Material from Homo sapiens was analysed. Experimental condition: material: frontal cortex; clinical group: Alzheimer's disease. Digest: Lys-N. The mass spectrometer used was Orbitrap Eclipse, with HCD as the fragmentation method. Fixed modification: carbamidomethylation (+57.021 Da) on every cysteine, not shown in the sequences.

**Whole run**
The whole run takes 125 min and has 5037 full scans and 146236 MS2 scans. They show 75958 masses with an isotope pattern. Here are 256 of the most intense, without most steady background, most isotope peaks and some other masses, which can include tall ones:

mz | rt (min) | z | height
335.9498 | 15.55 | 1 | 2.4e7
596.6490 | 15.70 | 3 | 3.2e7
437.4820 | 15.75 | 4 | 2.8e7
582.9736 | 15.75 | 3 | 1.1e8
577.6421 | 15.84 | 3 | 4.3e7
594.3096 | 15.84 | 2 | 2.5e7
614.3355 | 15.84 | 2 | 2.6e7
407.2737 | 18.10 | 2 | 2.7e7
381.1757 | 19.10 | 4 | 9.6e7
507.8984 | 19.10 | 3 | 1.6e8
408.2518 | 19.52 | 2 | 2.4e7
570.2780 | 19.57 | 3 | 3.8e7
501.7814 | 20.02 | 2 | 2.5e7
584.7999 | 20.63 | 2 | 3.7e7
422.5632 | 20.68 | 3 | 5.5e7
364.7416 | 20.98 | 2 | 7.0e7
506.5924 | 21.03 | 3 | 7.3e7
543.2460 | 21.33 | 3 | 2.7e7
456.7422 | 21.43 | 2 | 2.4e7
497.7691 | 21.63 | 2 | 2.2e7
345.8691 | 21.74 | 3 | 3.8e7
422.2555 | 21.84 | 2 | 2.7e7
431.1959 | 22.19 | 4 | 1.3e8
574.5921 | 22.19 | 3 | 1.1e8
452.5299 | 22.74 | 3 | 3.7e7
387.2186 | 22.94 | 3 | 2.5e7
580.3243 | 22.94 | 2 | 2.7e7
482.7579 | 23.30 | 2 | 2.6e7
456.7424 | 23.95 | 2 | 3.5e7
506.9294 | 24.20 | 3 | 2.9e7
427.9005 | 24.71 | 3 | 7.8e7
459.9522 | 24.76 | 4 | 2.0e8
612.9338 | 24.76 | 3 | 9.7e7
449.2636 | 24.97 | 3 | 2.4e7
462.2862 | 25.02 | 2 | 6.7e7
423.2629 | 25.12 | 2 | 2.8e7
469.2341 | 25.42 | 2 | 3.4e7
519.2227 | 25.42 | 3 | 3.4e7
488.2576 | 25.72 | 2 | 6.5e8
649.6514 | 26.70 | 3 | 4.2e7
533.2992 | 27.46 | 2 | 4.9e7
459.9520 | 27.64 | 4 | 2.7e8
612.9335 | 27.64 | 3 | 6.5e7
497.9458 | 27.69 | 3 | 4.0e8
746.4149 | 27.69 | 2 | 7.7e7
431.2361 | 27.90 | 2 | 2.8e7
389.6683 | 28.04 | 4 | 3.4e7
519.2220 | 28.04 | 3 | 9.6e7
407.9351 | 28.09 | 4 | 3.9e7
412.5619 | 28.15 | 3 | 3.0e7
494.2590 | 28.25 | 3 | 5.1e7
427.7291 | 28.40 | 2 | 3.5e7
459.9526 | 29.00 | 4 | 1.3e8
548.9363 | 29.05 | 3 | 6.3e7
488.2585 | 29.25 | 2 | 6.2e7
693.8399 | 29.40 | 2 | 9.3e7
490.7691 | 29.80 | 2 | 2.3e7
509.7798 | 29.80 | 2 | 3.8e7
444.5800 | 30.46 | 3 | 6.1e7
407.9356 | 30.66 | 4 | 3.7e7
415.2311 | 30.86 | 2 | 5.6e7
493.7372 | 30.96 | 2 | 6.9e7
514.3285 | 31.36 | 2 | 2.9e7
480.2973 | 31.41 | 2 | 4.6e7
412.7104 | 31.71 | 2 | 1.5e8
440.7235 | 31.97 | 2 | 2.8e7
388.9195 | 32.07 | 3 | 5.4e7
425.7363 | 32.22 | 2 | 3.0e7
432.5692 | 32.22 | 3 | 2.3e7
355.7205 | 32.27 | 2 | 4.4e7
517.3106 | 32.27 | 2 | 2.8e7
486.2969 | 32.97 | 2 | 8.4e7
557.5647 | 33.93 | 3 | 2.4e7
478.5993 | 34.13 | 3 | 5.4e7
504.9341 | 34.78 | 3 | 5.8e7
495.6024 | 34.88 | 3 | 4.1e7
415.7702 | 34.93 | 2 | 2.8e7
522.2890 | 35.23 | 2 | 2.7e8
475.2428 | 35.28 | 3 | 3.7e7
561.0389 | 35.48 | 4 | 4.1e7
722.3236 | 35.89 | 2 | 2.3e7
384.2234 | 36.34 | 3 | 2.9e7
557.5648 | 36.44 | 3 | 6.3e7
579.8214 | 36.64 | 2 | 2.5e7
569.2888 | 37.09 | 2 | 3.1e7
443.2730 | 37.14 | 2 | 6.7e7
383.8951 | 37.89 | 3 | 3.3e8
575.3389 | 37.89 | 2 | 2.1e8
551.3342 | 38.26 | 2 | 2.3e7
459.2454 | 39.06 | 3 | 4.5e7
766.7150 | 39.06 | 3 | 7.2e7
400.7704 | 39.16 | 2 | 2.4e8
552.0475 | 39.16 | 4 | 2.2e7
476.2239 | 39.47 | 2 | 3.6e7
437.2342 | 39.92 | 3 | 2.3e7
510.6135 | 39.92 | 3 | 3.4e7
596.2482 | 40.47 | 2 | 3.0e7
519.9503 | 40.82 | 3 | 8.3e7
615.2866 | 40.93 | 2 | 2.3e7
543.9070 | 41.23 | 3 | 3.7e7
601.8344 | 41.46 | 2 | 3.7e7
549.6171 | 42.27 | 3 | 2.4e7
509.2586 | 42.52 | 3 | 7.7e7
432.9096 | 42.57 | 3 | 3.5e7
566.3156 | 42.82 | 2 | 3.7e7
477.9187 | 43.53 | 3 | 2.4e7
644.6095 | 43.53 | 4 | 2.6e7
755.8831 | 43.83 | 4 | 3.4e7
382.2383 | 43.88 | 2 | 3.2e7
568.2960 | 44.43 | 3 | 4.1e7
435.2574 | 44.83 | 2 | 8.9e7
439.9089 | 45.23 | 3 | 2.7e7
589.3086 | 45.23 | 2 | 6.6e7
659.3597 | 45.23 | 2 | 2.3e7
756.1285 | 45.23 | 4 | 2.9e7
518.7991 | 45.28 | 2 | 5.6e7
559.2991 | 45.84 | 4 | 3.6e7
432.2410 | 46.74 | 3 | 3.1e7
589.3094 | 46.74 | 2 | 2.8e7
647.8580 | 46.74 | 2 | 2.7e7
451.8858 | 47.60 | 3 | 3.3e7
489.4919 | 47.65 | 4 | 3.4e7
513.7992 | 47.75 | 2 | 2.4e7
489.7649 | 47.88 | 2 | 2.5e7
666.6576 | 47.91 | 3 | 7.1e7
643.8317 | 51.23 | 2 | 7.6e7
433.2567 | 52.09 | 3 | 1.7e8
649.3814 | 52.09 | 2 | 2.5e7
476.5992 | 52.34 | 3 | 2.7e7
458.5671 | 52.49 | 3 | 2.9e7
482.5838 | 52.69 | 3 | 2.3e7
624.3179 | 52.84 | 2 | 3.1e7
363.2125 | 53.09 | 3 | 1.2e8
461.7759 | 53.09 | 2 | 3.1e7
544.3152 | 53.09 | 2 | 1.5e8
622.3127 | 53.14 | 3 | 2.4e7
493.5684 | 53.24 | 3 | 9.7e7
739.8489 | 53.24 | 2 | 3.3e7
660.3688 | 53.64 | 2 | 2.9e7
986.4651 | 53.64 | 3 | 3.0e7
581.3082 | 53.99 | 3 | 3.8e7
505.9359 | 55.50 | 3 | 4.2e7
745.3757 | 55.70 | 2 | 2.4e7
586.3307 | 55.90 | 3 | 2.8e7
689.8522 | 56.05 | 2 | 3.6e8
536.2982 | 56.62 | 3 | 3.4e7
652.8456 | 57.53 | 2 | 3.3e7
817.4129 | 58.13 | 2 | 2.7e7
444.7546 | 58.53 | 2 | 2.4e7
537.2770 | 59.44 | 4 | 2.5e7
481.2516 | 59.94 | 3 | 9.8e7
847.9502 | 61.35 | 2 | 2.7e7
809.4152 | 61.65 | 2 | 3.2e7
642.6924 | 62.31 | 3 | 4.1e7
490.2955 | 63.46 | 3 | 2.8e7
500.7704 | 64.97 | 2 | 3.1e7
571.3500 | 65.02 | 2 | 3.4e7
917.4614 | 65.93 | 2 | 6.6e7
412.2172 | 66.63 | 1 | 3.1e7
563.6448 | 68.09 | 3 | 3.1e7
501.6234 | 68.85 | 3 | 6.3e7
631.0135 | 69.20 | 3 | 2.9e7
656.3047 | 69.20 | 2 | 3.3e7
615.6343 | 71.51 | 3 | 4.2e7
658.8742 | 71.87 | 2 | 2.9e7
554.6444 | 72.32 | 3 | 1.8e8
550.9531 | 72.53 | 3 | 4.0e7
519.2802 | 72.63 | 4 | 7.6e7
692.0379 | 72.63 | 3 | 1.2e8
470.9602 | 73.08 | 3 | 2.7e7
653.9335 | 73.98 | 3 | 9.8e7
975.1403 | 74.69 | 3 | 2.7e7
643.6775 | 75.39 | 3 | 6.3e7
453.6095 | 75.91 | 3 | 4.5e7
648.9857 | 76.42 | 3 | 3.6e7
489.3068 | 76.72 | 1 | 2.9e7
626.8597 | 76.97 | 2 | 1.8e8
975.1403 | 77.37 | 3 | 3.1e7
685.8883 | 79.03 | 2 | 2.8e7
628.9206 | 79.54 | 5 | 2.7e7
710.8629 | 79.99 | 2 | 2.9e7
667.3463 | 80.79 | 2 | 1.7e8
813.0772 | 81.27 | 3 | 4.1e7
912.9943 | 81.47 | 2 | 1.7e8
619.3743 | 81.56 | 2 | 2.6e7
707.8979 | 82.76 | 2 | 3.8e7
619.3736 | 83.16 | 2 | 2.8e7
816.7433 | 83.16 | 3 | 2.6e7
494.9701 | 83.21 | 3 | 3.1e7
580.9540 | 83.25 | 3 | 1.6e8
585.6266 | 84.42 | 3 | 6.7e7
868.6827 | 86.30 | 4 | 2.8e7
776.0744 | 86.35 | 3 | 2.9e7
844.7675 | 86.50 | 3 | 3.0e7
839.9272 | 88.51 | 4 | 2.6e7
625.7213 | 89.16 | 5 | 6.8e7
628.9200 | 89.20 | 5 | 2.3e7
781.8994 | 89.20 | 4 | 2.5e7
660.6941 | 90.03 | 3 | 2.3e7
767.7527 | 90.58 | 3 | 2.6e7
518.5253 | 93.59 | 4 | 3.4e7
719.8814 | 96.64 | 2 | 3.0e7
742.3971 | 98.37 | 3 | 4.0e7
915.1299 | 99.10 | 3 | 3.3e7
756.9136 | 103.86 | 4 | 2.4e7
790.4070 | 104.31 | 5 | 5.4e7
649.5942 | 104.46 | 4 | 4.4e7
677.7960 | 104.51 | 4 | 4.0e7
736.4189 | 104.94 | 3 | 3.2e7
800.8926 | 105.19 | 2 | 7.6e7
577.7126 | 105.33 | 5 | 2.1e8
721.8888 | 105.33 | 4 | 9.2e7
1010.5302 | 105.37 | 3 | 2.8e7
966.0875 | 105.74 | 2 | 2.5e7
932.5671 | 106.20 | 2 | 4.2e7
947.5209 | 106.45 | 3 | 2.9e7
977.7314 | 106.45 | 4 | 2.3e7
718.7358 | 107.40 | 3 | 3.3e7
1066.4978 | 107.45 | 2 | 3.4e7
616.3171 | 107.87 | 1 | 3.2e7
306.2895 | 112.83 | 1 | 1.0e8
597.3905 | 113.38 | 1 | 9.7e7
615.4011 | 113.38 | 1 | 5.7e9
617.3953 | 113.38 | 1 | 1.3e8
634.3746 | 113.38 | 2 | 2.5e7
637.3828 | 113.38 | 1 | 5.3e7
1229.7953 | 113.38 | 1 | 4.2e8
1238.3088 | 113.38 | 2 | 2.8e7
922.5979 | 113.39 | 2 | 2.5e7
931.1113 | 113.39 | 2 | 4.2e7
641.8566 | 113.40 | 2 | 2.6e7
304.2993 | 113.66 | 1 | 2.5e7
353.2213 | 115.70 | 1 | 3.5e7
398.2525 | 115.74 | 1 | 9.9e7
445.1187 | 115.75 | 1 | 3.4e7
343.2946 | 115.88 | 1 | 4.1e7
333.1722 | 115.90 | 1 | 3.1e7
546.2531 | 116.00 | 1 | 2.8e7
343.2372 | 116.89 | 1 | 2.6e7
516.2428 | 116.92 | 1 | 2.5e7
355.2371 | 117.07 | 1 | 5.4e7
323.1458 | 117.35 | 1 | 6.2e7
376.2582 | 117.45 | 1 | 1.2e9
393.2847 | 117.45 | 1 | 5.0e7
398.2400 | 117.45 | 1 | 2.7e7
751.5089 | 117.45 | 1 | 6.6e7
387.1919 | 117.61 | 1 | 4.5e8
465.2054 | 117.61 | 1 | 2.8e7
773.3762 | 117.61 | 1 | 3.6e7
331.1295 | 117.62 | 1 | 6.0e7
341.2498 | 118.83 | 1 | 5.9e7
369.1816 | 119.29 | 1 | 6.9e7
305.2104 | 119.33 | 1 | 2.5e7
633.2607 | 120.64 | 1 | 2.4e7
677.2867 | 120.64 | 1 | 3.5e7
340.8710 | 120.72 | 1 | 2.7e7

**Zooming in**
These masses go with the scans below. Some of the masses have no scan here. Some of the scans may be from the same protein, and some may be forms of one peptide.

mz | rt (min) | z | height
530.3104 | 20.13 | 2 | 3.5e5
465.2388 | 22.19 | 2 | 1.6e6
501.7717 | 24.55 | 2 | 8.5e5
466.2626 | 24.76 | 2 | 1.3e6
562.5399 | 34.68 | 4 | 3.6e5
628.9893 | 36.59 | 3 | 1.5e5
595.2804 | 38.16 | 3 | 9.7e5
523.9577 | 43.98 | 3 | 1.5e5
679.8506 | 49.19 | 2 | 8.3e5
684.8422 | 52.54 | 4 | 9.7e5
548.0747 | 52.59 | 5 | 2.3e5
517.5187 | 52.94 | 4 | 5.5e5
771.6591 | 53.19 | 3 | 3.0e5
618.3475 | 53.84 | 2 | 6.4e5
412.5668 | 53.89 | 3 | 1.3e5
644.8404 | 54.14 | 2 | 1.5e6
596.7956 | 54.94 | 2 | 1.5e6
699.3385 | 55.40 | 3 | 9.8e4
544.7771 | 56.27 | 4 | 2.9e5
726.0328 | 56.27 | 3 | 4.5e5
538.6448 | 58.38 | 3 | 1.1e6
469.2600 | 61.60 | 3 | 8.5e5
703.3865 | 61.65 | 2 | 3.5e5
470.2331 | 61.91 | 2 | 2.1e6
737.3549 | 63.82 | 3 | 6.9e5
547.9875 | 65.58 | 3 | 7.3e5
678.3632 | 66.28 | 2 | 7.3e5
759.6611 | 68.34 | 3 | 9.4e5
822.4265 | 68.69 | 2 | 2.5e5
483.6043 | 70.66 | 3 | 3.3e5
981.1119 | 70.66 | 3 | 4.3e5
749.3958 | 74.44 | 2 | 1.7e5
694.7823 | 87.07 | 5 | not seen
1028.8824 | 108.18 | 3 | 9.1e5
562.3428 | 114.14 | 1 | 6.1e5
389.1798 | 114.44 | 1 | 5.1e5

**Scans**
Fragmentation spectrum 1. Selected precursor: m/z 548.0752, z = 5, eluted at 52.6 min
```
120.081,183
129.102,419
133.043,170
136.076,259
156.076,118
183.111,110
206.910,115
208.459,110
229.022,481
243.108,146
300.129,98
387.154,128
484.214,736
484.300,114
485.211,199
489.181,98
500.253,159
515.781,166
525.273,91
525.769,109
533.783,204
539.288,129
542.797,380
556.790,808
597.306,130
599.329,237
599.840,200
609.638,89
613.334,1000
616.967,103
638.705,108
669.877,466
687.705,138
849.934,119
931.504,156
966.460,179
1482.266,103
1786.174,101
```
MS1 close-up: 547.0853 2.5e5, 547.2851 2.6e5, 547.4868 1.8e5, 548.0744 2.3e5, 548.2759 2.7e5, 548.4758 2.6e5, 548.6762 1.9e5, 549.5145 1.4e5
Peptide call: RVDRKDDGGIIICEAQNQALPSGHS - 0.90
From: Cell adhesion molecule 4 (CADM4, Q8NFZ8)
Fragment annotation: y2 (243.11), y3 (300.13), y5 (484.21), y6 (597.31), b9++ (500.25), b10++ (556.79), b11++ (613.33), b12++ (669.88), b15++ (849.93), b16+++ (609.64), b2-NH3++ (120.08), imm C(cam) (133.04)

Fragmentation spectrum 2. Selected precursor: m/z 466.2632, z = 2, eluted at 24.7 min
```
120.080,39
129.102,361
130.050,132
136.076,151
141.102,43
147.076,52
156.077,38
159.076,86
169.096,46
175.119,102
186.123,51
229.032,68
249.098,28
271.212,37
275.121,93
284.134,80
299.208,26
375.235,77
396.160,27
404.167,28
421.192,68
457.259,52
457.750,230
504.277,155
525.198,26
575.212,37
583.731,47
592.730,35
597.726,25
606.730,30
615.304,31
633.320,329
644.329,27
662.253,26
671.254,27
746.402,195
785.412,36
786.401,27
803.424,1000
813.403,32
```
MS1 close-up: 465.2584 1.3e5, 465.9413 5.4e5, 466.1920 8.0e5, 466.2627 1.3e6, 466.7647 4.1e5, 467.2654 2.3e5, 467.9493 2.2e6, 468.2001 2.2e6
Peptide call: KGIEESLR - 0.99
From: Hydroxyacyl-coenzyme A dehydrogenase, mitochondrial (HADH, Q16836)
Fragment annotation: y1 (175.12), y3 (375.24), y4 (504.28), y5 (633.32), y6 (746.40), y7 (803.42), b2 (186.12), b3 (299.21), b6 (644.33), y5-H2O (615.30), y7-H2O (785.41), y7-NH3 (786.40), b2-NH3 (169.10), a3 (271.21), precursor-H2O++ (457.26), precursor-NH3++ (457.75)

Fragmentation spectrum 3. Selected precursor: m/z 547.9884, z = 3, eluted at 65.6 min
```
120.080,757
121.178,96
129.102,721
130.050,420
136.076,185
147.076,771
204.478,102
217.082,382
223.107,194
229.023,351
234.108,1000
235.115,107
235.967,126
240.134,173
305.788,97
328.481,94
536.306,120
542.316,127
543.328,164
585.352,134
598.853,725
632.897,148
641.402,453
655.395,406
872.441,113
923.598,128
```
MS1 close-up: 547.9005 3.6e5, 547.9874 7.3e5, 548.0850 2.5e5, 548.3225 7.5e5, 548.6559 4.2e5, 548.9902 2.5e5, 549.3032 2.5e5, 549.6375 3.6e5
Peptide call: KEEVLILRSQLVSQ - 0.90
From: Unconventional myosin-Va (MYO5A, Q9Y4I1)
Fragment annotation: y1 (147.08), y2 (234.11), b10++ (598.85), b11++ (655.40), y1-NH3 (130.05), y2-NH3 (217.08), b2-H2O (240.13), b4-NH3++ (235.12), precursor-NH3+++ (542.32)

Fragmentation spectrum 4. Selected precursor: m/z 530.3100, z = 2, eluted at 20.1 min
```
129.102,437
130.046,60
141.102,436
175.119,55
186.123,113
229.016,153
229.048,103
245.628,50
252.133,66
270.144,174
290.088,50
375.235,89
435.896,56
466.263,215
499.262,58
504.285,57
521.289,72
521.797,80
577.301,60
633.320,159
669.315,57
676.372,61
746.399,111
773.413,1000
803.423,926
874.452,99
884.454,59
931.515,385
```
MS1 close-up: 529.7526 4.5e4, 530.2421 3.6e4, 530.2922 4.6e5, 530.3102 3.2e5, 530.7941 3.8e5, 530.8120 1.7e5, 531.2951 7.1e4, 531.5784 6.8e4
Against scan 2, the neutral mass is about 128.09 Da heavier. Shared peaks include scan 2's y1, y3, y4, y5, y6 and y7.
Peptide call: KKGIEESLR - 0.99
From: Hydroxyacyl-coenzyme A dehydrogenase, mitochondrial (HADH, Q16836)
Fragment annotation: y1 (175.12), y3 (375.24), y4 (504.29), y5 (633.32), y6 (746.40), y7 (803.42), y8 (931.52), y8++ (466.26), precursor-NH3++ (521.80)

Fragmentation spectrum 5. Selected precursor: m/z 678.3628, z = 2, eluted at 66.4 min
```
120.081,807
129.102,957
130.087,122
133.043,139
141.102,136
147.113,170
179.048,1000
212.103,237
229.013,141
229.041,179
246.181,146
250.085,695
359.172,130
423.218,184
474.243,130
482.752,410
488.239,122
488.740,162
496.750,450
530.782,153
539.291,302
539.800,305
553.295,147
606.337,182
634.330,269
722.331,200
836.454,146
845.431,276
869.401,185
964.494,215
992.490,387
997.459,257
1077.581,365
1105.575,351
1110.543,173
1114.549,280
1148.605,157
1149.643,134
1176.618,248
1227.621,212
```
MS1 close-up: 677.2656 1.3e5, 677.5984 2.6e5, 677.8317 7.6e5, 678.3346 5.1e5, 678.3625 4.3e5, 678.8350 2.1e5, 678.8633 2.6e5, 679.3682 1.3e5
Peptide call: KLDYSDFQIVK - 0.99
From: Acylphosphatase-1 (ACYP1, P07311)
Fragment annotation: y1 (147.11), y2 (246.18), y7 (836.45), y9 (1114.55), y10 (1227.62), b6 (722.33), b7 (869.40), b8 (997.46), b9 (1110.54), y1-H2O (129.10), y1-NH3 (130.09), imm F (120.08)
Another precursor seems to contribute: KRDSFPNFLAC (2+, m/z 677.83): y1 (179.05), y2 (250.09), b5 (634.33), b8 (992.49), b9 (1105.58), b10 (1176.62)

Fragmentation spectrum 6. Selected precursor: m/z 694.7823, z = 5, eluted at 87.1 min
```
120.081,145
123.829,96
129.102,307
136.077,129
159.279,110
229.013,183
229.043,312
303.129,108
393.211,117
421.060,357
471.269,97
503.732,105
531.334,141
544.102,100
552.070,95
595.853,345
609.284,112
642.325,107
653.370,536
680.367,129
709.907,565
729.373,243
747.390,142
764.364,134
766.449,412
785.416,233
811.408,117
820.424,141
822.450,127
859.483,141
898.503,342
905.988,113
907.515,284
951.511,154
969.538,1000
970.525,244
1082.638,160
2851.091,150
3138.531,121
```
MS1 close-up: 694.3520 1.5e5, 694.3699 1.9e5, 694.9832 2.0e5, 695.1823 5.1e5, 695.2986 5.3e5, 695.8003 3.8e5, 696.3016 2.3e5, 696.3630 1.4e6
Peptide call: KKIGELEVGQMENISPGQIIDEPIRPVNIPR - 0.90
From: Unconventional myosin-Va (MYO5A, Q9Y4I1)
Fragment annotation: y9++ (531.33), y10++ (595.85), y11++ (653.37), y12++ (709.91), y13++ (766.45), y16++ (907.52), b2++ (129.10), b10 (1082.64), b14++ (785.42), b17++ (905.99), y16-H2O++ (898.50), b15-NH3++ (820.42)

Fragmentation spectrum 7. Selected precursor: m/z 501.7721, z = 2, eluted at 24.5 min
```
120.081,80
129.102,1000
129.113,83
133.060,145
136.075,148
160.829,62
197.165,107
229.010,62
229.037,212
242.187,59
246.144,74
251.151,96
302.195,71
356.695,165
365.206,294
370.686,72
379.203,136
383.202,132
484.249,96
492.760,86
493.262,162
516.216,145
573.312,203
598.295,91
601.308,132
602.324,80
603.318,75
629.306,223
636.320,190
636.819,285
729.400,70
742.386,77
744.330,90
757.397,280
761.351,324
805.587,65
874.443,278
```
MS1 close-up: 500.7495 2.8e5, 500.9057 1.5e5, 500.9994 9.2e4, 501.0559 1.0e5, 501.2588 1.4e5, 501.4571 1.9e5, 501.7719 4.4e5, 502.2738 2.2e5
Peptide call: KLYNTHLN - 0.99
From: Unconventional myosin-Va (MYO5A, Q9Y4I1)
Fragment annotation: y1 (133.06), y2 (246.14), y3 (383.20), y4 (484.25), y5 (598.30), y6 (761.35), y7 (874.44), b2 (242.19), b6 (757.40), b6++ (379.20), y6-NH3 (744.33), b5-H2O (602.32), b5-NH3 (603.32), b6-NH3++ (370.69), a6 (729.40), precursor-H2O++ (492.76), precursor-NH3++ (493.26), int. YNTH (516.22), imm Y (136.08)

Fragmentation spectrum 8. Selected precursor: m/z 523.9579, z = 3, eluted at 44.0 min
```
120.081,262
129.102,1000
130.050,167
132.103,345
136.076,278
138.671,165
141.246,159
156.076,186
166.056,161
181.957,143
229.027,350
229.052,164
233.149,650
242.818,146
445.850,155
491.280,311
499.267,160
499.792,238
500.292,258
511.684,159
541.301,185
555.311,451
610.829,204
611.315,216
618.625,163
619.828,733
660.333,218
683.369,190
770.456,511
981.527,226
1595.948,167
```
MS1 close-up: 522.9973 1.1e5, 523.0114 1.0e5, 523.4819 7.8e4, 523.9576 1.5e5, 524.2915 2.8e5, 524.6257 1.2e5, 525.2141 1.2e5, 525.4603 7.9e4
Peptide call: KTLREPGAGAQEVTL - 0.90
From: Protein FAM171A1 (FAM171A1, Q5VUB5)
Fragment annotation: y1 (132.10), y2 (233.15), b10++ (491.28), b11++ (555.31), b12++ (619.83), b12-H2O++ (610.83), b12-NH3++ (611.32)

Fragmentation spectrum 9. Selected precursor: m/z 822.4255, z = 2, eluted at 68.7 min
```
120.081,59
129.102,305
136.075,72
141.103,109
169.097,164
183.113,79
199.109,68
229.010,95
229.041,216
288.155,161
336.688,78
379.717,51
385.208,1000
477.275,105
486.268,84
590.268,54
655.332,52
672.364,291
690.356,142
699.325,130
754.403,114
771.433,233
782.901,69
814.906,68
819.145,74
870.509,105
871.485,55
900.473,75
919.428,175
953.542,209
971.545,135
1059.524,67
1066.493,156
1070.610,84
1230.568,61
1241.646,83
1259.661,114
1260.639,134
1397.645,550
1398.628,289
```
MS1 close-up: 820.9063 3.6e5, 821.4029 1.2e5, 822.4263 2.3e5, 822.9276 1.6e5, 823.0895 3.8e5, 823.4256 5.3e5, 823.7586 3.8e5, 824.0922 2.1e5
Peptide call: KADAASSLTVDVTPPTA - 0.90
From: Golgi reassembly-stacking protein 2 (GORASP2, Q9H8Y8)
Fragment annotation: y3 (288.16), y4 (385.21), y9 (900.47), b11 (1059.52), b13 (1259.66), b2-NH3 (183.11), b13-H2O (1241.65)

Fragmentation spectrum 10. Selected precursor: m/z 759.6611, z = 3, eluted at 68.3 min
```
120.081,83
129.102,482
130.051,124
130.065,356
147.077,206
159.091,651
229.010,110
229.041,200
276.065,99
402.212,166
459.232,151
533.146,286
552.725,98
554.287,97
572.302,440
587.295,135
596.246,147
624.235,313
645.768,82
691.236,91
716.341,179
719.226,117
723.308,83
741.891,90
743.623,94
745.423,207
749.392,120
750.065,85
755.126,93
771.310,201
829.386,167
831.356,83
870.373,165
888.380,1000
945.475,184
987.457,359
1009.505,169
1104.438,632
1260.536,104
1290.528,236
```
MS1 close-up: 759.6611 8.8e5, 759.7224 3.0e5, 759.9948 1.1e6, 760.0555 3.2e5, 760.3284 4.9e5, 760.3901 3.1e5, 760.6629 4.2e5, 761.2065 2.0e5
Peptide call: KVGTGEPCCDWVGDEGAGHFV - 0.99
From: 6-phosphogluconate dehydrogenase, decarboxylating (PGD, P52209)
Fragment annotation: y3 (402.21), y4 (459.23), y6 (587.30), y7 (716.34), y8 (831.36), y9 (888.38), y10 (987.46), b6 (572.30), b8 (829.39), b10 (1104.44), b10++ (552.73), b11 (1290.53), b11++ (645.77), y9-H2O (870.37), b6-H2O (554.29), int. CD (276.07), int. PCCD (533.15), int. PCCDW (719.23), imm F (120.08), imm W (159.09)

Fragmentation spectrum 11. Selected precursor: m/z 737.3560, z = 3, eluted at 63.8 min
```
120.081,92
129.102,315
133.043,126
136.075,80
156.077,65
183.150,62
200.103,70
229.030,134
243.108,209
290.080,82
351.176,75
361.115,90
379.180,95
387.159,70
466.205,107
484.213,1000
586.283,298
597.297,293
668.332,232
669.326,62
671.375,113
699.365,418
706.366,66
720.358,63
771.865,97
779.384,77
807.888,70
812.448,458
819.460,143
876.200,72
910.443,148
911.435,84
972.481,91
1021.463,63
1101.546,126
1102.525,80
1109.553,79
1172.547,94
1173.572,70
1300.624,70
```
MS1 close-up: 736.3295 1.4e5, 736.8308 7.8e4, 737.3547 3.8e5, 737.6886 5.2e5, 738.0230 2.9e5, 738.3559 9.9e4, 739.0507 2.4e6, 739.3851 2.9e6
Relative to scan 1, the neutral mass is about 526.29 Da lighter. Shared peaks include that scan's y2, y5 and y6.
Peptide call: KDDGGIIICEAQNQALPSGHS - 0.99
From: Cell adhesion molecule 4 (CADM4, Q8NFZ8)
Fragment annotation: y2 (243.11), y4 (387.16), y5 (484.21), y6 (597.30), y7 (668.33), y9 (910.44), y11 (1109.55), b6 (586.28), b7 (699.37), b8 (812.45), b9 (972.48), b11 (1172.55), b12 (1300.62), b14++ (771.87), y5-H2O (466.21), y10-NH3 (1021.46), a7 (671.38), int. AQ (200.10), int. CE (290.08), int. CEA (361.12), imm C(cam) (133.04)

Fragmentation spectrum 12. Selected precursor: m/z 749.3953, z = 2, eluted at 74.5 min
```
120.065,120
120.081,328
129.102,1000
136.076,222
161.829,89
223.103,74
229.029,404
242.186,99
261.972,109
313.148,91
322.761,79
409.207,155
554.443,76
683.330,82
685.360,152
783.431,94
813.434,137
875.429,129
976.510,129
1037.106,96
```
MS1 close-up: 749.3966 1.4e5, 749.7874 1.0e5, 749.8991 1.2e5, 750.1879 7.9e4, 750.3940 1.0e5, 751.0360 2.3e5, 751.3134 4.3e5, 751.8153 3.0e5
Peptide call: KVVEDIEYLKFD - 0.90
From: NADH dehydrogenase [ubiquinone] 1 alpha subcomplex subunit 10, mitochondrial (NDUFA10, O95299)
Fragment annotation: y3 (409.21), y5 (685.36), b7 (813.43), b8 (976.51), imm F (120.08), imm Y (136.08)

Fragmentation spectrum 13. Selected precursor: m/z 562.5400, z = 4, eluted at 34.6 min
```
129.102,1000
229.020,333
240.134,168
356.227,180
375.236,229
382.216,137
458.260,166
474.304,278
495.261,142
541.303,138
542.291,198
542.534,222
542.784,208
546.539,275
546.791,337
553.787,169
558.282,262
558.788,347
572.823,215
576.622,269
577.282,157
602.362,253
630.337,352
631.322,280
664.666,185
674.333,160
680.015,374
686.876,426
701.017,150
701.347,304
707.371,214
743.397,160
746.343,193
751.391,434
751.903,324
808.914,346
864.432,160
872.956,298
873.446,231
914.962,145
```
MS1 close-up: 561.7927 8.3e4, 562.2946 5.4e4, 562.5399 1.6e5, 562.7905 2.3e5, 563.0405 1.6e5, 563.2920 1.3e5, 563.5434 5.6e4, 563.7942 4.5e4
Peptide call: KQVM[Oxidation]QDELDRKEEQVLRS - 0.99
From: Unconventional myosin-Va (MYO5A, Q9Y4I1)
Fragment annotation: y3 (375.24), y4 (474.30), y5 (602.36), y9++ (572.82), y9+++ (382.22), y10++ (630.34), y11++ (686.88), y11+++ (458.26), y12++ (751.39), y13++ (808.91), y14++ (872.96), b3 (356.23), b5 (631.32), b6 (746.34), y14-NH3++ (864.43), b2-NH3 (240.13), precursor-CH4SO++++ (546.54), precursor-NH3++++ (558.28), precursor-CH4SO++++ isotope (546.79)

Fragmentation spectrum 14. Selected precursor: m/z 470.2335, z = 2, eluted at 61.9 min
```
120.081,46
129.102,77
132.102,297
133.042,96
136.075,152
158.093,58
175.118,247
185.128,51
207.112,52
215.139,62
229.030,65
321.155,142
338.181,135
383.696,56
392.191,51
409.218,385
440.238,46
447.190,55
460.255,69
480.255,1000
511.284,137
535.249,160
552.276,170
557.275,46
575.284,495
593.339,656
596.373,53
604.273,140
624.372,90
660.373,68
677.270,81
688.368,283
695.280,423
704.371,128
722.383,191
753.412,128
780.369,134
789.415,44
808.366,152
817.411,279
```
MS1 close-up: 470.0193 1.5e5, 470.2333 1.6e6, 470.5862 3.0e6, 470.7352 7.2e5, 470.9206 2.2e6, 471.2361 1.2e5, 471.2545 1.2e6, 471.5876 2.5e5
Peptide call: KGFSDCLL - 0.90
From: Neuritin (NRN1, Q9NPD7)
Fragment annotation: y1 (132.10), b5 (535.25), b6 (695.28), b7 (808.37), b6-H2O (677.27), a7 (780.37), imm F (120.08), imm C(cam) (133.04)
Another precursor seems to contribute: KM[Oxidation]ALDIEIAAYR (3+, m/z 470.59): y1 (175.12), y2 (338.18), y3 (409.22), b4 (460.26), y4 (480.26), b5 (575.28), y5 (593.34), b6 (688.37), y6 (722.38), b7 (817.41)

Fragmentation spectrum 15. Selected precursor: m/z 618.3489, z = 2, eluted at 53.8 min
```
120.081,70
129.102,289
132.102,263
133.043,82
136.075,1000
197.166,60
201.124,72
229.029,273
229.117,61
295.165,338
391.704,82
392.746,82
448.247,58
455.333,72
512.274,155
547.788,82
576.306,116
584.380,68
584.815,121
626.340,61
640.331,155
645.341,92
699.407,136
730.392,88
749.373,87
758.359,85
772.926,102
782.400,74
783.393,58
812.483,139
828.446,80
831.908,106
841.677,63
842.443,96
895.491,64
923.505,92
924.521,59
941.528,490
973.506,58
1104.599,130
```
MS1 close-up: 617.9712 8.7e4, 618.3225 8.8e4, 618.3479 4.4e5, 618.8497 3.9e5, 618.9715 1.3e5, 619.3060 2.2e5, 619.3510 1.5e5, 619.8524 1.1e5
Peptide call: KKVVEDIEYL - 0.99
From: NADH dehydrogenase [ubiquinone] 1 alpha subcomplex subunit 10, mitochondrial (NDUFA10, O95299)
Fragment annotation: y1 (132.10), y2 (295.17), b4 (455.33), b5 (584.38), b6 (699.41), b7 (812.48), b8 (941.53), b9 (1104.60), b8-H2O (923.51), b8-NH3 (924.52), int. VE-CO (201.12), int. VE (229.12), imm Y (136.08)

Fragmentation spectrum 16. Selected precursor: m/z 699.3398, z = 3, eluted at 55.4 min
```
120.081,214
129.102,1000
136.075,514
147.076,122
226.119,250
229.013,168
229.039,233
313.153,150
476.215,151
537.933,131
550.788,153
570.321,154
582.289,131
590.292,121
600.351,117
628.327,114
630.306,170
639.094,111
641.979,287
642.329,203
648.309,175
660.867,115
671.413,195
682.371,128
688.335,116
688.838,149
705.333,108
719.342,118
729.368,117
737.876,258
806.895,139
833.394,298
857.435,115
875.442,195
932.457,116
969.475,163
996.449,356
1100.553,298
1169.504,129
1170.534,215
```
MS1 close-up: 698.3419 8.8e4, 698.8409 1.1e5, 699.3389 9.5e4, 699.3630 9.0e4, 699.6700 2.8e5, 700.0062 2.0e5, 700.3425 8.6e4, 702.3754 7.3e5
Peptide call: KLGDSM[Oxidation]ANYPQGLDDKTNI - 0.90
From: Neuritin (NRN1, Q9NPD7)
Fragment annotation: y6 (705.33), y8 (875.44), y10 (1100.55), y10++ (550.79), b6 (648.31), b7 (719.34), b8 (833.39), b9 (996.45), y8-H2O (857.44), b9-CH4SO (932.46), imm Y (136.08)

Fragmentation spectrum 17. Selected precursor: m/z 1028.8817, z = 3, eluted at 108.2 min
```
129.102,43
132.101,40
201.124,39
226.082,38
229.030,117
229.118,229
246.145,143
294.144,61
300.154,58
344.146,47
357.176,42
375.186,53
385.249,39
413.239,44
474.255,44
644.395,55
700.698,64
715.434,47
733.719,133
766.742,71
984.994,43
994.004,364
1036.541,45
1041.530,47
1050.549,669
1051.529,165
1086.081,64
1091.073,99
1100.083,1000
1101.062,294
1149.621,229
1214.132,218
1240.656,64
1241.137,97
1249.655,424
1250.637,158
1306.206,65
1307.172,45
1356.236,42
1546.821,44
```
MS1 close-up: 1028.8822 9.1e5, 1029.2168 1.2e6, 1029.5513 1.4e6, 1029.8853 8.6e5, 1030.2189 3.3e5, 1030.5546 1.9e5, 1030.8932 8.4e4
Peptide call: KTLSTIATSTDAASVVHSTDLVVEAIVENL - 0.90
From: Hydroxyacyl-coenzyme A dehydrogenase, mitochondrial (HADH, Q16836)
Fragment annotation: y1 (132.10), y2 (246.15), y3 (375.19), y4 (474.26), b6 (644.40), b7 (715.43), b16 (1546.82), b20++ (994.00), b21++ (1050.55), b22++ (1100.08), b23++ (1149.62), b24++ (1214.13), b25++ (1249.66), b26++ (1306.21), y2-NH3 (229.12), y3-H2O (357.18), b4-NH3 (413.24), b20-H2O++ (984.99), b21-H2O++ (1041.53), b22-H2O++ (1091.07), b25-H2O++ (1240.66), b25-NH3++ (1241.14), int. LS (201.12), int. VEA (300.15)

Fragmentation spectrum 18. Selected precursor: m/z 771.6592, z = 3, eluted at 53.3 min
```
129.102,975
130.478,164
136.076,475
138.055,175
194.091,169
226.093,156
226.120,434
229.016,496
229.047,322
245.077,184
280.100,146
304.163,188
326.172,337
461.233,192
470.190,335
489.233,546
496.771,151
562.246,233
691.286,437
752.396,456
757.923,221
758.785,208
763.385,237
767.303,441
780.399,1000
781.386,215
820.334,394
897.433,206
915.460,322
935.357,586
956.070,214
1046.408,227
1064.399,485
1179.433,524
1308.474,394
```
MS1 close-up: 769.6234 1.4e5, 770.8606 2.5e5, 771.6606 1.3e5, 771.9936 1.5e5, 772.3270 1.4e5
Peptide call: KYPDLYPQEDEDEEEERE - 0.99
From: Mitochondrial intermembrane space import and assembly protein 40 (CHCHD4, Q8N4Q1)
Fragment annotation: y2 (304.16), y4 (562.25), y5 (691.29), y6 (820.33), y7 (935.36), y8 (1064.40), y9 (1179.43), y10 (1308.47), y12++ (767.30), b6 (780.40), y8-H2O (1046.41), y12-NH3++ (758.79), a6 (752.40), int. PQ (226.12), int. ED (245.08), int. PDL (326.17), int. PQED (470.19), int. YPDL (489.23), imm Y (136.08)

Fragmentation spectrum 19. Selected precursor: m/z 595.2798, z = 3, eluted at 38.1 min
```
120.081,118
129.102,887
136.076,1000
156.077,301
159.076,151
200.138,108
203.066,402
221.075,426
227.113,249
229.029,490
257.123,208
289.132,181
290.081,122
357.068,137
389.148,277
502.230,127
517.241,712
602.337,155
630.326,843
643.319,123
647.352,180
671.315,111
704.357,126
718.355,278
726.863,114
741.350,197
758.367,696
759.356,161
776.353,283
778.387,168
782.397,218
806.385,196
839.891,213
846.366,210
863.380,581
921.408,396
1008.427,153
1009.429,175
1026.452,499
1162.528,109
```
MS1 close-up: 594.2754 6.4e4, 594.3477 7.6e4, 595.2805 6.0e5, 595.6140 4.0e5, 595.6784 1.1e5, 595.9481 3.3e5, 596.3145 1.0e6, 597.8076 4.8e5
Peptide call: KCEVLQYSAREAQDS - 0.99
From: NADH dehydrogenase [ubiquinone] 1 alpha subcomplex subunit 10, mitochondrial (NDUFA10, O95299)
Fragment annotation: y2 (221.08), y7 (776.35), y8 (863.38), y9 (1026.45), b2 (289.13), b4 (517.24), b5 (630.33), b12++ (718.36), b13++ (782.40), b14++ (839.89), y2-H2O (203.07), y8-NH3 (846.37), y9-H2O (1008.43), y9-NH3 (1009.43), b6-NH3 (741.35), int. SA (159.08), int. CE (290.08), int. CEV (389.15), int. CEVL (502.23), imm Y (136.08)

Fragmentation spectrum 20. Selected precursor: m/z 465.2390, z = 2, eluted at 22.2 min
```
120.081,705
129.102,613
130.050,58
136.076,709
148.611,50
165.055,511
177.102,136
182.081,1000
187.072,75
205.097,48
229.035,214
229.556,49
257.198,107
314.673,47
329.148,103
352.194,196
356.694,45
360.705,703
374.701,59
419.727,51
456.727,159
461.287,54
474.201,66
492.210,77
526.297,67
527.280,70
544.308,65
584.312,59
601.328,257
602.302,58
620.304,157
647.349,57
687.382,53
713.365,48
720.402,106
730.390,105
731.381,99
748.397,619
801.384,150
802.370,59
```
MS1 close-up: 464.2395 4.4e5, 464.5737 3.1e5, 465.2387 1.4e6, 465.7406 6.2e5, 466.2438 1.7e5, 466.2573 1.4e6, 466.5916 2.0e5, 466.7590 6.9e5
Peptide call: KKTGEGFY - 0.95
From: Hydroxyacyl-coenzyme A dehydrogenase, mitochondrial (HADH, Q16836)
Fragment annotation: y1 (182.08), y2 (329.15), y7 (801.38), b2 (257.20), b5 (544.31), b6 (601.33), b7 (748.40), b7++ (374.70), b5-H2O (526.30), b5-NH3 (527.28), b6-NH3 (584.31), b7-H2O (730.39), b7-NH3 (731.38), a7 (720.40), precursor-NH3++ (456.73), int. GF-CO (177.10), int. GE (187.07), int. GF (205.10), imm F (120.08), imm Y (136.08)

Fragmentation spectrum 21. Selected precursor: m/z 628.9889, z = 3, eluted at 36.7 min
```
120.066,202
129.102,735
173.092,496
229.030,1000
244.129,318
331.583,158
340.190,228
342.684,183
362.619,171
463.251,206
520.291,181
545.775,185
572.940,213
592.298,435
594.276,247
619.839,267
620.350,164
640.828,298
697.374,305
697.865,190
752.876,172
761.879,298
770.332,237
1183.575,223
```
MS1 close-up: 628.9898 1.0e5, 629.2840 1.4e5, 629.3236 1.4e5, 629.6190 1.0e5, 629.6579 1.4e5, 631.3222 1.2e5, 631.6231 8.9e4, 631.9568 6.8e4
Peptide call: KKPAEQAEETAPIEATAT - 0.90
From: Mitochondrial intermembrane space import and assembly protein 40 (CHCHD4, Q8N4Q1)
Fragment annotation: y1 (120.07), b2++ (129.10), b11 (1183.58), b11++ (592.30), b12++ (640.83), b13++ (697.37), b14++ (761.88), y2-H2O (173.09), b14-H2O++ (752.88), int. ATA (244.13)

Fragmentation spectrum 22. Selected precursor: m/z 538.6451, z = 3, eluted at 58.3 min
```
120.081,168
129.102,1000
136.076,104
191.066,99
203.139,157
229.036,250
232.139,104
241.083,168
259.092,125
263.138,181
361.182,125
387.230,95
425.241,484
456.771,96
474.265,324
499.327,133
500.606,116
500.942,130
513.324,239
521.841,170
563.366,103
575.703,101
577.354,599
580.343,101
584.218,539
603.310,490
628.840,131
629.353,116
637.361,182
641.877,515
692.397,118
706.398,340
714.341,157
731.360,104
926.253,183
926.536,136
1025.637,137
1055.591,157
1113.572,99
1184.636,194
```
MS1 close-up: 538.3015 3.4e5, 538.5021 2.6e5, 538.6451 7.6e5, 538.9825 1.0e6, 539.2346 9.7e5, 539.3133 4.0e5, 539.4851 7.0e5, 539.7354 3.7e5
Peptide call: KVATGRVLSLQEEIA - 0.90
From: Unconventional myosin-Va (MYO5A, Q9Y4I1)
Fragment annotation: y2 (203.14), b10 (1025.64), b10++ (513.32), b11++ (577.35), b12++ (641.88), b13++ (706.40)

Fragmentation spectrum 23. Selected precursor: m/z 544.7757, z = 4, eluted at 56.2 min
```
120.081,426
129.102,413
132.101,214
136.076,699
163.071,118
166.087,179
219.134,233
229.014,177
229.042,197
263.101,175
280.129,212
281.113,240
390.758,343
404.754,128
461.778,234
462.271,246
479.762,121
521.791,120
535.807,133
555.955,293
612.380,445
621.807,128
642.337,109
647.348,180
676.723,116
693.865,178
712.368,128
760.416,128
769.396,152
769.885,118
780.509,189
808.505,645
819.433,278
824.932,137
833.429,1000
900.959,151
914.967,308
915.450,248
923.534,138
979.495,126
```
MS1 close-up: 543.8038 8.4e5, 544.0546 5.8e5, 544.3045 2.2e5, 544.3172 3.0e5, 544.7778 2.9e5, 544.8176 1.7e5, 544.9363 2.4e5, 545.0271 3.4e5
Peptide call: KEEERPQIRGAELEYESL - 0.90
From: Unconventional myosin-Va (MYO5A, Q9Y4I1)
Fragment annotation: y1 (132.10), y2 (219.13), b6 (769.40), b12++ (712.37), b14++ (833.43), b14+++ (555.96), b15++ (914.97), b16++ (979.50), b14-NH3++ (824.93), imm Y (136.08)

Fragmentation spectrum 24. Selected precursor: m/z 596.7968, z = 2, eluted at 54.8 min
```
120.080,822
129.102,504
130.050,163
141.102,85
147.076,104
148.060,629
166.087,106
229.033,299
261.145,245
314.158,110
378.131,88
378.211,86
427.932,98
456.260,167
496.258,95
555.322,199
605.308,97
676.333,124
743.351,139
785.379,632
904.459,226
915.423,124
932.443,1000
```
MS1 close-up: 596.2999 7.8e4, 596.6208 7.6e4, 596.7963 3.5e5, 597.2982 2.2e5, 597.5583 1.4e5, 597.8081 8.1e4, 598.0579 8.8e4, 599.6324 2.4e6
Peptide call: KAGQAVDDFIE - 0.99
From: 6-phosphogluconate dehydrogenase, decarboxylating (PGD, P52209)
Fragment annotation: y1 (148.06), y2 (261.15), b5 (456.26), b6 (555.32), b8 (785.38), b9 (932.44), y1-H2O (130.05), b9-NH3 (915.42), int. DDF (378.13), imm F (120.08)

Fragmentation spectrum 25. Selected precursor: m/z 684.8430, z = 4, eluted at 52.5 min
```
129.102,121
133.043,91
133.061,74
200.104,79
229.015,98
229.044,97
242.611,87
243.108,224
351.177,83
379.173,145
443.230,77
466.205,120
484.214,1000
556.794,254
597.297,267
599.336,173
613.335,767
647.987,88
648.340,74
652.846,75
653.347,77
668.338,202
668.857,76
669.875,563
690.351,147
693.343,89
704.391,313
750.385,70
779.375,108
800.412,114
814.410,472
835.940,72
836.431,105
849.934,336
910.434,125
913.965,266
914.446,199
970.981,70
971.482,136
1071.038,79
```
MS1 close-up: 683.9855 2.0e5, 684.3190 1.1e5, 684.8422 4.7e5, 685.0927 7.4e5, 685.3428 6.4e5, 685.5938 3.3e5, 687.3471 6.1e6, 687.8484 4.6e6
Same neutral mass as scan 1, at another charge and at about the same time. Recurring here: scan 1's b10++, b11++, b12++, b15++, y2, y5 and y6.
Peptide call: RVDRKDDGGIIICEAQNQALPSGHS - 0.99
From: Cell adhesion molecule 4 (CADM4, Q8NFZ8)
Fragment annotation: y2 (243.11), y5 (484.21), y5++ (242.61), y6 (597.30), y7 (668.34), y9 (910.43), b7++ (443.23), b10++ (556.79), b11++ (613.34), b12++ (669.88), b14++ (814.41), b15++ (849.93), b16++ (913.97), b17++ (970.98), b18+++ (690.35), y5-H2O (466.21), y8-NH3 (779.38), int. AQ (200.10), int. PSGH (379.17), imm C(cam) (133.04), b17++ isotope (971.48)

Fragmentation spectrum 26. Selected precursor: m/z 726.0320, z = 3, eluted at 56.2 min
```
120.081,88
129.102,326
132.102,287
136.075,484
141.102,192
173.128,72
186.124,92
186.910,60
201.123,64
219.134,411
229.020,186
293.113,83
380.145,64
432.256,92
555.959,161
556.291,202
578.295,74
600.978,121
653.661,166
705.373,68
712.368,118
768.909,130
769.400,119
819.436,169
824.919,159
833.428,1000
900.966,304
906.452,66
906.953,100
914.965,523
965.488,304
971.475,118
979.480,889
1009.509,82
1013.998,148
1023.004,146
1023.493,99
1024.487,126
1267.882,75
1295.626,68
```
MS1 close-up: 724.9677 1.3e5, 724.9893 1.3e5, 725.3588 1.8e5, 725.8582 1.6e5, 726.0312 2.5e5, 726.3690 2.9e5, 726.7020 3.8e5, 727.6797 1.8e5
Same neutral mass as scan 23, at another charge and at about the same time. The peaks in common include scan 23's b12++, b14++, b15++, b16++, y1 and y2.
Peptide call: KEEERPQIRGAELEYESL - 0.90
From: Unconventional myosin-Va (MYO5A, Q9Y4I1)
Fragment annotation: y1 (132.10), y2 (219.13), y17++ (1024.49), b12++ (712.37), b13++ (768.91), b14++ (833.43), b15++ (914.97), b16++ (979.48), b17++ (1023.00), y2-H2O (201.12), b14-NH3++ (824.92), b15-NH3++ (906.45), b17-H2O++ (1014.00), int. EY (293.11), int. YES (380.15), imm Y (136.08), b15-NH3++ isotope (906.95)

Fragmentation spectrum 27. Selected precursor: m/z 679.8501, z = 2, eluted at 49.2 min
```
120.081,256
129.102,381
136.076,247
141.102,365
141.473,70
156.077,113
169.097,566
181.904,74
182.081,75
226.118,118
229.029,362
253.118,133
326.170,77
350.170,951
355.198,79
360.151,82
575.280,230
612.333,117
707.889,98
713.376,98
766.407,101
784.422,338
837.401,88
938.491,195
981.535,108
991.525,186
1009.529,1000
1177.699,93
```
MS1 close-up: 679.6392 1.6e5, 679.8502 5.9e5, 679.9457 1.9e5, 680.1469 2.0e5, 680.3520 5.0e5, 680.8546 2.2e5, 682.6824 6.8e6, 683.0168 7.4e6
Peptide call: KSAPEVTAPGAPAY - 0.99
From: Unconventional myosin-Va (MYO5A, Q9Y4I1)
Fragment annotation: y1 (182.08), y2 (253.12), y3 (350.17), y6 (575.28), b6 (612.33), b7 (713.38), b8 (784.42), b10 (938.49), b11 (1009.53), b8-H2O (766.41), b11-H2O (991.53), a11 (981.54), int. AP-CO (141.10), int. AP (169.10), int. APG (226.12), int. PEV (326.17), imm Y (136.08)

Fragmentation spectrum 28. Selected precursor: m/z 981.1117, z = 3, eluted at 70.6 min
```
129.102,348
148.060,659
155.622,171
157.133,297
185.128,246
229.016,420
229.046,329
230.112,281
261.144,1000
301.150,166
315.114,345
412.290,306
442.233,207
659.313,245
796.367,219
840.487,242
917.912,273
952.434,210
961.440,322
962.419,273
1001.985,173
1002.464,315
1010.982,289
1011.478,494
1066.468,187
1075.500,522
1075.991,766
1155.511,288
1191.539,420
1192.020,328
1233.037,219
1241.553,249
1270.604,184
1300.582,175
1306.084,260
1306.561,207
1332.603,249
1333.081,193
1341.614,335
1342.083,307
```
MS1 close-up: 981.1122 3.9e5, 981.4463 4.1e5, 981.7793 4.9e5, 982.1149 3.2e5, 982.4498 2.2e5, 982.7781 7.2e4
Peptide call: KAVIKNADMSEEM[Oxidation]QQDSVECATQALE - 0.55; else KAVIKNADM[Oxidation]SEEMQQDSVECATQALE - 0.35
Same sequence; the site is what is uncertain.
From: Dynein light chain 1, cytoplasmic (DYNLL1, P63167)
Fragment annotation (top candidate): y1 (148.06), y2 (261.14), b4 (412.29), b8 (840.49), b14++ (796.37), b16++ (917.91), b17++ (961.44), b18++ (1010.98), b19++ (1075.50), b20++ (1155.51), b22++ (1241.55), y4-H2O (442.23), y9-H2O (1002.46), b17-H2O++ (952.43), b19-H2O++ (1066.47), b22-NH3++ (1233.04), b24-NH3++ (1332.60), int. AL-CO (157.13), int. AL (185.13), int. TQ (230.11), int. ATQ (301.15), b18++ isotope (1011.48)

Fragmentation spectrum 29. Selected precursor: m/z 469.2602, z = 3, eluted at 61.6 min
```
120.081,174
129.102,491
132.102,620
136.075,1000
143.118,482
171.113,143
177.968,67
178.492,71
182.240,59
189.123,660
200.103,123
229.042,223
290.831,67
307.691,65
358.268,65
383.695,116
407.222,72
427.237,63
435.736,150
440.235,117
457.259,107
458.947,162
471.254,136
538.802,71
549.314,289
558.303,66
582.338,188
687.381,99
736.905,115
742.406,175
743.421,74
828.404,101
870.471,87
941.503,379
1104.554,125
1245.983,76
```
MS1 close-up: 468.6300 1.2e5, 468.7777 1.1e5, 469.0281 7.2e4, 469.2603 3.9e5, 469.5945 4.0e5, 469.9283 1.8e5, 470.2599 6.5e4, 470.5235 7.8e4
Peptide call: KDKGEIAQAYIGL - 0.99
From: Unconventional myosin-Va (MYO5A, Q9Y4I1)
Fragment annotation: y1 (132.10), y2 (189.12), b7 (742.41), b8 (870.47), b8++ (435.74), b9 (941.50), b9++ (471.25), b10 (1104.55), y2-H2O (171.11), int. AQ (200.10), imm Y (136.08)

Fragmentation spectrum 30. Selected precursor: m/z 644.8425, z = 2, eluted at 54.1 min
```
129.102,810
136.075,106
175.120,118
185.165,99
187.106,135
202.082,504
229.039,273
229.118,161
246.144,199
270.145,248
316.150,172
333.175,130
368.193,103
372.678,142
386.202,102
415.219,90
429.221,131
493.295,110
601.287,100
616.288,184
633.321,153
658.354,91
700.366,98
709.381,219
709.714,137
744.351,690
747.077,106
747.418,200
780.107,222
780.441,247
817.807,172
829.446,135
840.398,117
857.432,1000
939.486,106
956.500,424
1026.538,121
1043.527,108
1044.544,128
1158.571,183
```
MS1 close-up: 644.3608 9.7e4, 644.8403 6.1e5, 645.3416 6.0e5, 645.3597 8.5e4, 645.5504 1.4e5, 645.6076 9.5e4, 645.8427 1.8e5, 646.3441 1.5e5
Peptide call: KQETEQLVSNL - 0.99
From: Unconventional myosin-Va (MYO5A, Q9Y4I1)
Fragment annotation: y2 (246.14), y3 (333.18), b3 (386.20), b5 (616.29), b6 (744.35), b6++ (372.68), b7 (857.43), b7++ (429.22), b8 (956.50), b9 (1043.53), y2-NH3 (229.12), y3-NH3 (316.15), y4-NH3 (415.22), b3-H2O (368.19), b7-NH3 (840.40), int. VS (187.11), int. SN (202.08)

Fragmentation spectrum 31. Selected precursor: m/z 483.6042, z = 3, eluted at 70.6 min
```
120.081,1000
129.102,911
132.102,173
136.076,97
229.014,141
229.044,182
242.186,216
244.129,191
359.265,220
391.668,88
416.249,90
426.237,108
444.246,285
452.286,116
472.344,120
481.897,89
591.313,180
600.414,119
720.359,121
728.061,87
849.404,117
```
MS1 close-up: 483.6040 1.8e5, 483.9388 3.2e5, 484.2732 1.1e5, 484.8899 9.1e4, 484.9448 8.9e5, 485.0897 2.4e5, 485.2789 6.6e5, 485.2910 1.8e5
Peptide call: KDTVFEEQIKVL - 0.99
From: Unconventional myosin-Va (MYO5A, Q9Y4I1)
Fragment annotation: y1 (132.10), y3 (359.27), y5 (600.41), b2 (244.13), b4 (444.25), b5 (591.31), b6 (720.36), b7 (849.40), b4-H2O (426.24), a4 (416.25), int. IK (242.19), imm F (120.08)

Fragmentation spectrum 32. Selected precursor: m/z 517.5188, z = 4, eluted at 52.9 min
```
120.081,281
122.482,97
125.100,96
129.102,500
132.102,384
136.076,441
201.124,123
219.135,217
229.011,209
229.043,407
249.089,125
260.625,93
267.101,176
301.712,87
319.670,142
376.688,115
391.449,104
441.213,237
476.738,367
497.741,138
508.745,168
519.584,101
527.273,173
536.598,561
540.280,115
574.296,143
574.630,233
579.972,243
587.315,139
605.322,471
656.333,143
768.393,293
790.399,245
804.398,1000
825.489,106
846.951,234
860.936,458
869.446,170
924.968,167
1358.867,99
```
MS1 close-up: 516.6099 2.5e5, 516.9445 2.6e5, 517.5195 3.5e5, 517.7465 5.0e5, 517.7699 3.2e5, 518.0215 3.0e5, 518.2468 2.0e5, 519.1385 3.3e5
Peptide call: KRSHENEAEALRGEIQSL - 0.90
From: Unconventional myosin-Va (MYO5A, Q9Y4I1)
Fragment annotation: y1 (132.10), y2 (219.14), b5++ (319.67), b6++ (376.69), b7++ (441.21), b8++ (476.74), b14++ (804.40), b14+++ (536.60), b15++ (860.94), b15+++ (574.30), b16++ (924.97), y2-H2O (201.12), b15+++ isotope (574.63)

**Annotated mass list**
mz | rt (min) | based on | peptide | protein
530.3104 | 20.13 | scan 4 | KKGIEESLR | HADH
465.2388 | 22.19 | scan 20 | KKTGEGFY | HADH
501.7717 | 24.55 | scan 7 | KLYNTHLN | MYO5A
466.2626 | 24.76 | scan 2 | KGIEESLR | HADH
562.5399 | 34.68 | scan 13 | KQVM[Oxidation]QDELDRKEEQVLRS | MYO5A
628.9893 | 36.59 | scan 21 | KKPAEQAEETAPIEATAT | CHCHD4
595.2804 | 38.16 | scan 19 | KCEVLQYSAREAQDS | NDUFA10
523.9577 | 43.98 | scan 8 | KTLREPGAGAQEVTL | FAM171A1
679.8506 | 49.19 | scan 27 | KSAPEVTAPGAPAY | MYO5A
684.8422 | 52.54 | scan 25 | RVDRKDDGGIIICEAQNQALPSGHS | CADM4
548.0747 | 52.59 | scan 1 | RVDRKDDGGIIICEAQNQALPSGHS | CADM4
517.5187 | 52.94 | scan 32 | KRSHENEAEALRGEIQSL | MYO5A
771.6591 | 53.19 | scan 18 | KYPDLYPQEDEDEEEERE | CHCHD4
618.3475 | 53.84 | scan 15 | KKVVEDIEYL | NDUFA10
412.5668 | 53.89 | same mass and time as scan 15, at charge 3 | KKVVEDIEYL | NDUFA10
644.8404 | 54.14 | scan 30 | KQETEQLVSNL | MYO5A
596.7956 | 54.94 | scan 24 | KAGQAVDDFIE | PGD
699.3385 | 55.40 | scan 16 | KLGDSM[Oxidation]ANYPQGLDDKTNI | NRN1
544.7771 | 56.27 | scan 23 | KEEERPQIRGAELEYESL | MYO5A
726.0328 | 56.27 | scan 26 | KEEERPQIRGAELEYESL | MYO5A
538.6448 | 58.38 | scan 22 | KVATGRVLSLQEEIA | MYO5A
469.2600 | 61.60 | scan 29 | KDKGEIAQAYIGL | MYO5A
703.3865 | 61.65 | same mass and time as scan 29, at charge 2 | KDKGEIAQAYIGL | MYO5A
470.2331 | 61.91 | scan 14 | KGFSDCLL | NRN1
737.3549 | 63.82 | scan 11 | KDDGGIIICEAQNQALPSGHS | CADM4
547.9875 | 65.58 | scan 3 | KEEVLILRSQLVSQ | MYO5A
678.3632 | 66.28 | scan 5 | KLDYSDFQIVK | ACYP1
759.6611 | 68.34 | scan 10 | KVGTGEPCCDWVGDEGAGHFV | PGD
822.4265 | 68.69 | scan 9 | KADAASSLTVDVTPPTA | GORASP2
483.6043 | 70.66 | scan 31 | KDTVFEEQIKVL | MYO5A
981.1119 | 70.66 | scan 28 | KAVIKNADMSEEM[Oxidation]QQDSVECATQALE (site uncertain) | DYNLL1
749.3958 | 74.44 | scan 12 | KVVEDIEYLKFD | NDUFA10
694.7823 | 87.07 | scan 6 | KKIGELEVGQMENISPGQIIDEPIRPVNIPR | MYO5A
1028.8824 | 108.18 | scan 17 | KTLSTIATSTDAASVVHSTDLVVEAIVENL | HADH
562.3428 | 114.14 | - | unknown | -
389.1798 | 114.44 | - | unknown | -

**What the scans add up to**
- Scans 1, 11 and 25: 2 peptides of Cell adhesion molecule 4 (CADM4, Q8NFZ8). These scans cover residues 187-211 of its 388 residues.
- Scans 2, 4, 17 and 20: 4 peptides of Hydroxyacyl-coenzyme A dehydrogenase, mitochondrial (HADH, Q16836). These scans cover residues 67-75, 95-124 and 304-311 of its 314 residues.
- Scans 3, 6, 7, 13, 22, 23, 26, 27, 29, 30, 31 and 32: 11 peptides of Unconventional myosin-Va (MYO5A, Q9Y4I1). These scans cover residues 526-533, 569-580, 979-993, 1017-1027, 1169-1186, 1189-1206, 1232-1245, 1263-1276, 1303-1315, 1357-1374 and 1438-1468 of its 1855 residues.
- Scans 10 and 24: 2 peptides of 6-phosphogluconate dehydrogenase, decarboxylating (PGD, P52209). These scans cover residues 76-86 and 163-183 of its 483 residues.
- Scans 12, 15 and 19: 3 peptides of NADH dehydrogenase [ubiquinone] 1 alpha subcomplex subunit 10, mitochondrial (NDUFA10, O95299). These scans cover residues 252-279 of its 355 residues.
- Scans 14 and 16: 2 peptides of Neuritin (NRN1, Q9NPD7). These scans cover residues 36-62 of its 142 residues.
- Scans 18 and 21: 2 peptides of Mitochondrial intermembrane space import and assembly protein 40 (CHCHD4, Q8N4Q1). These scans cover residues 100-135 of its 142 residues.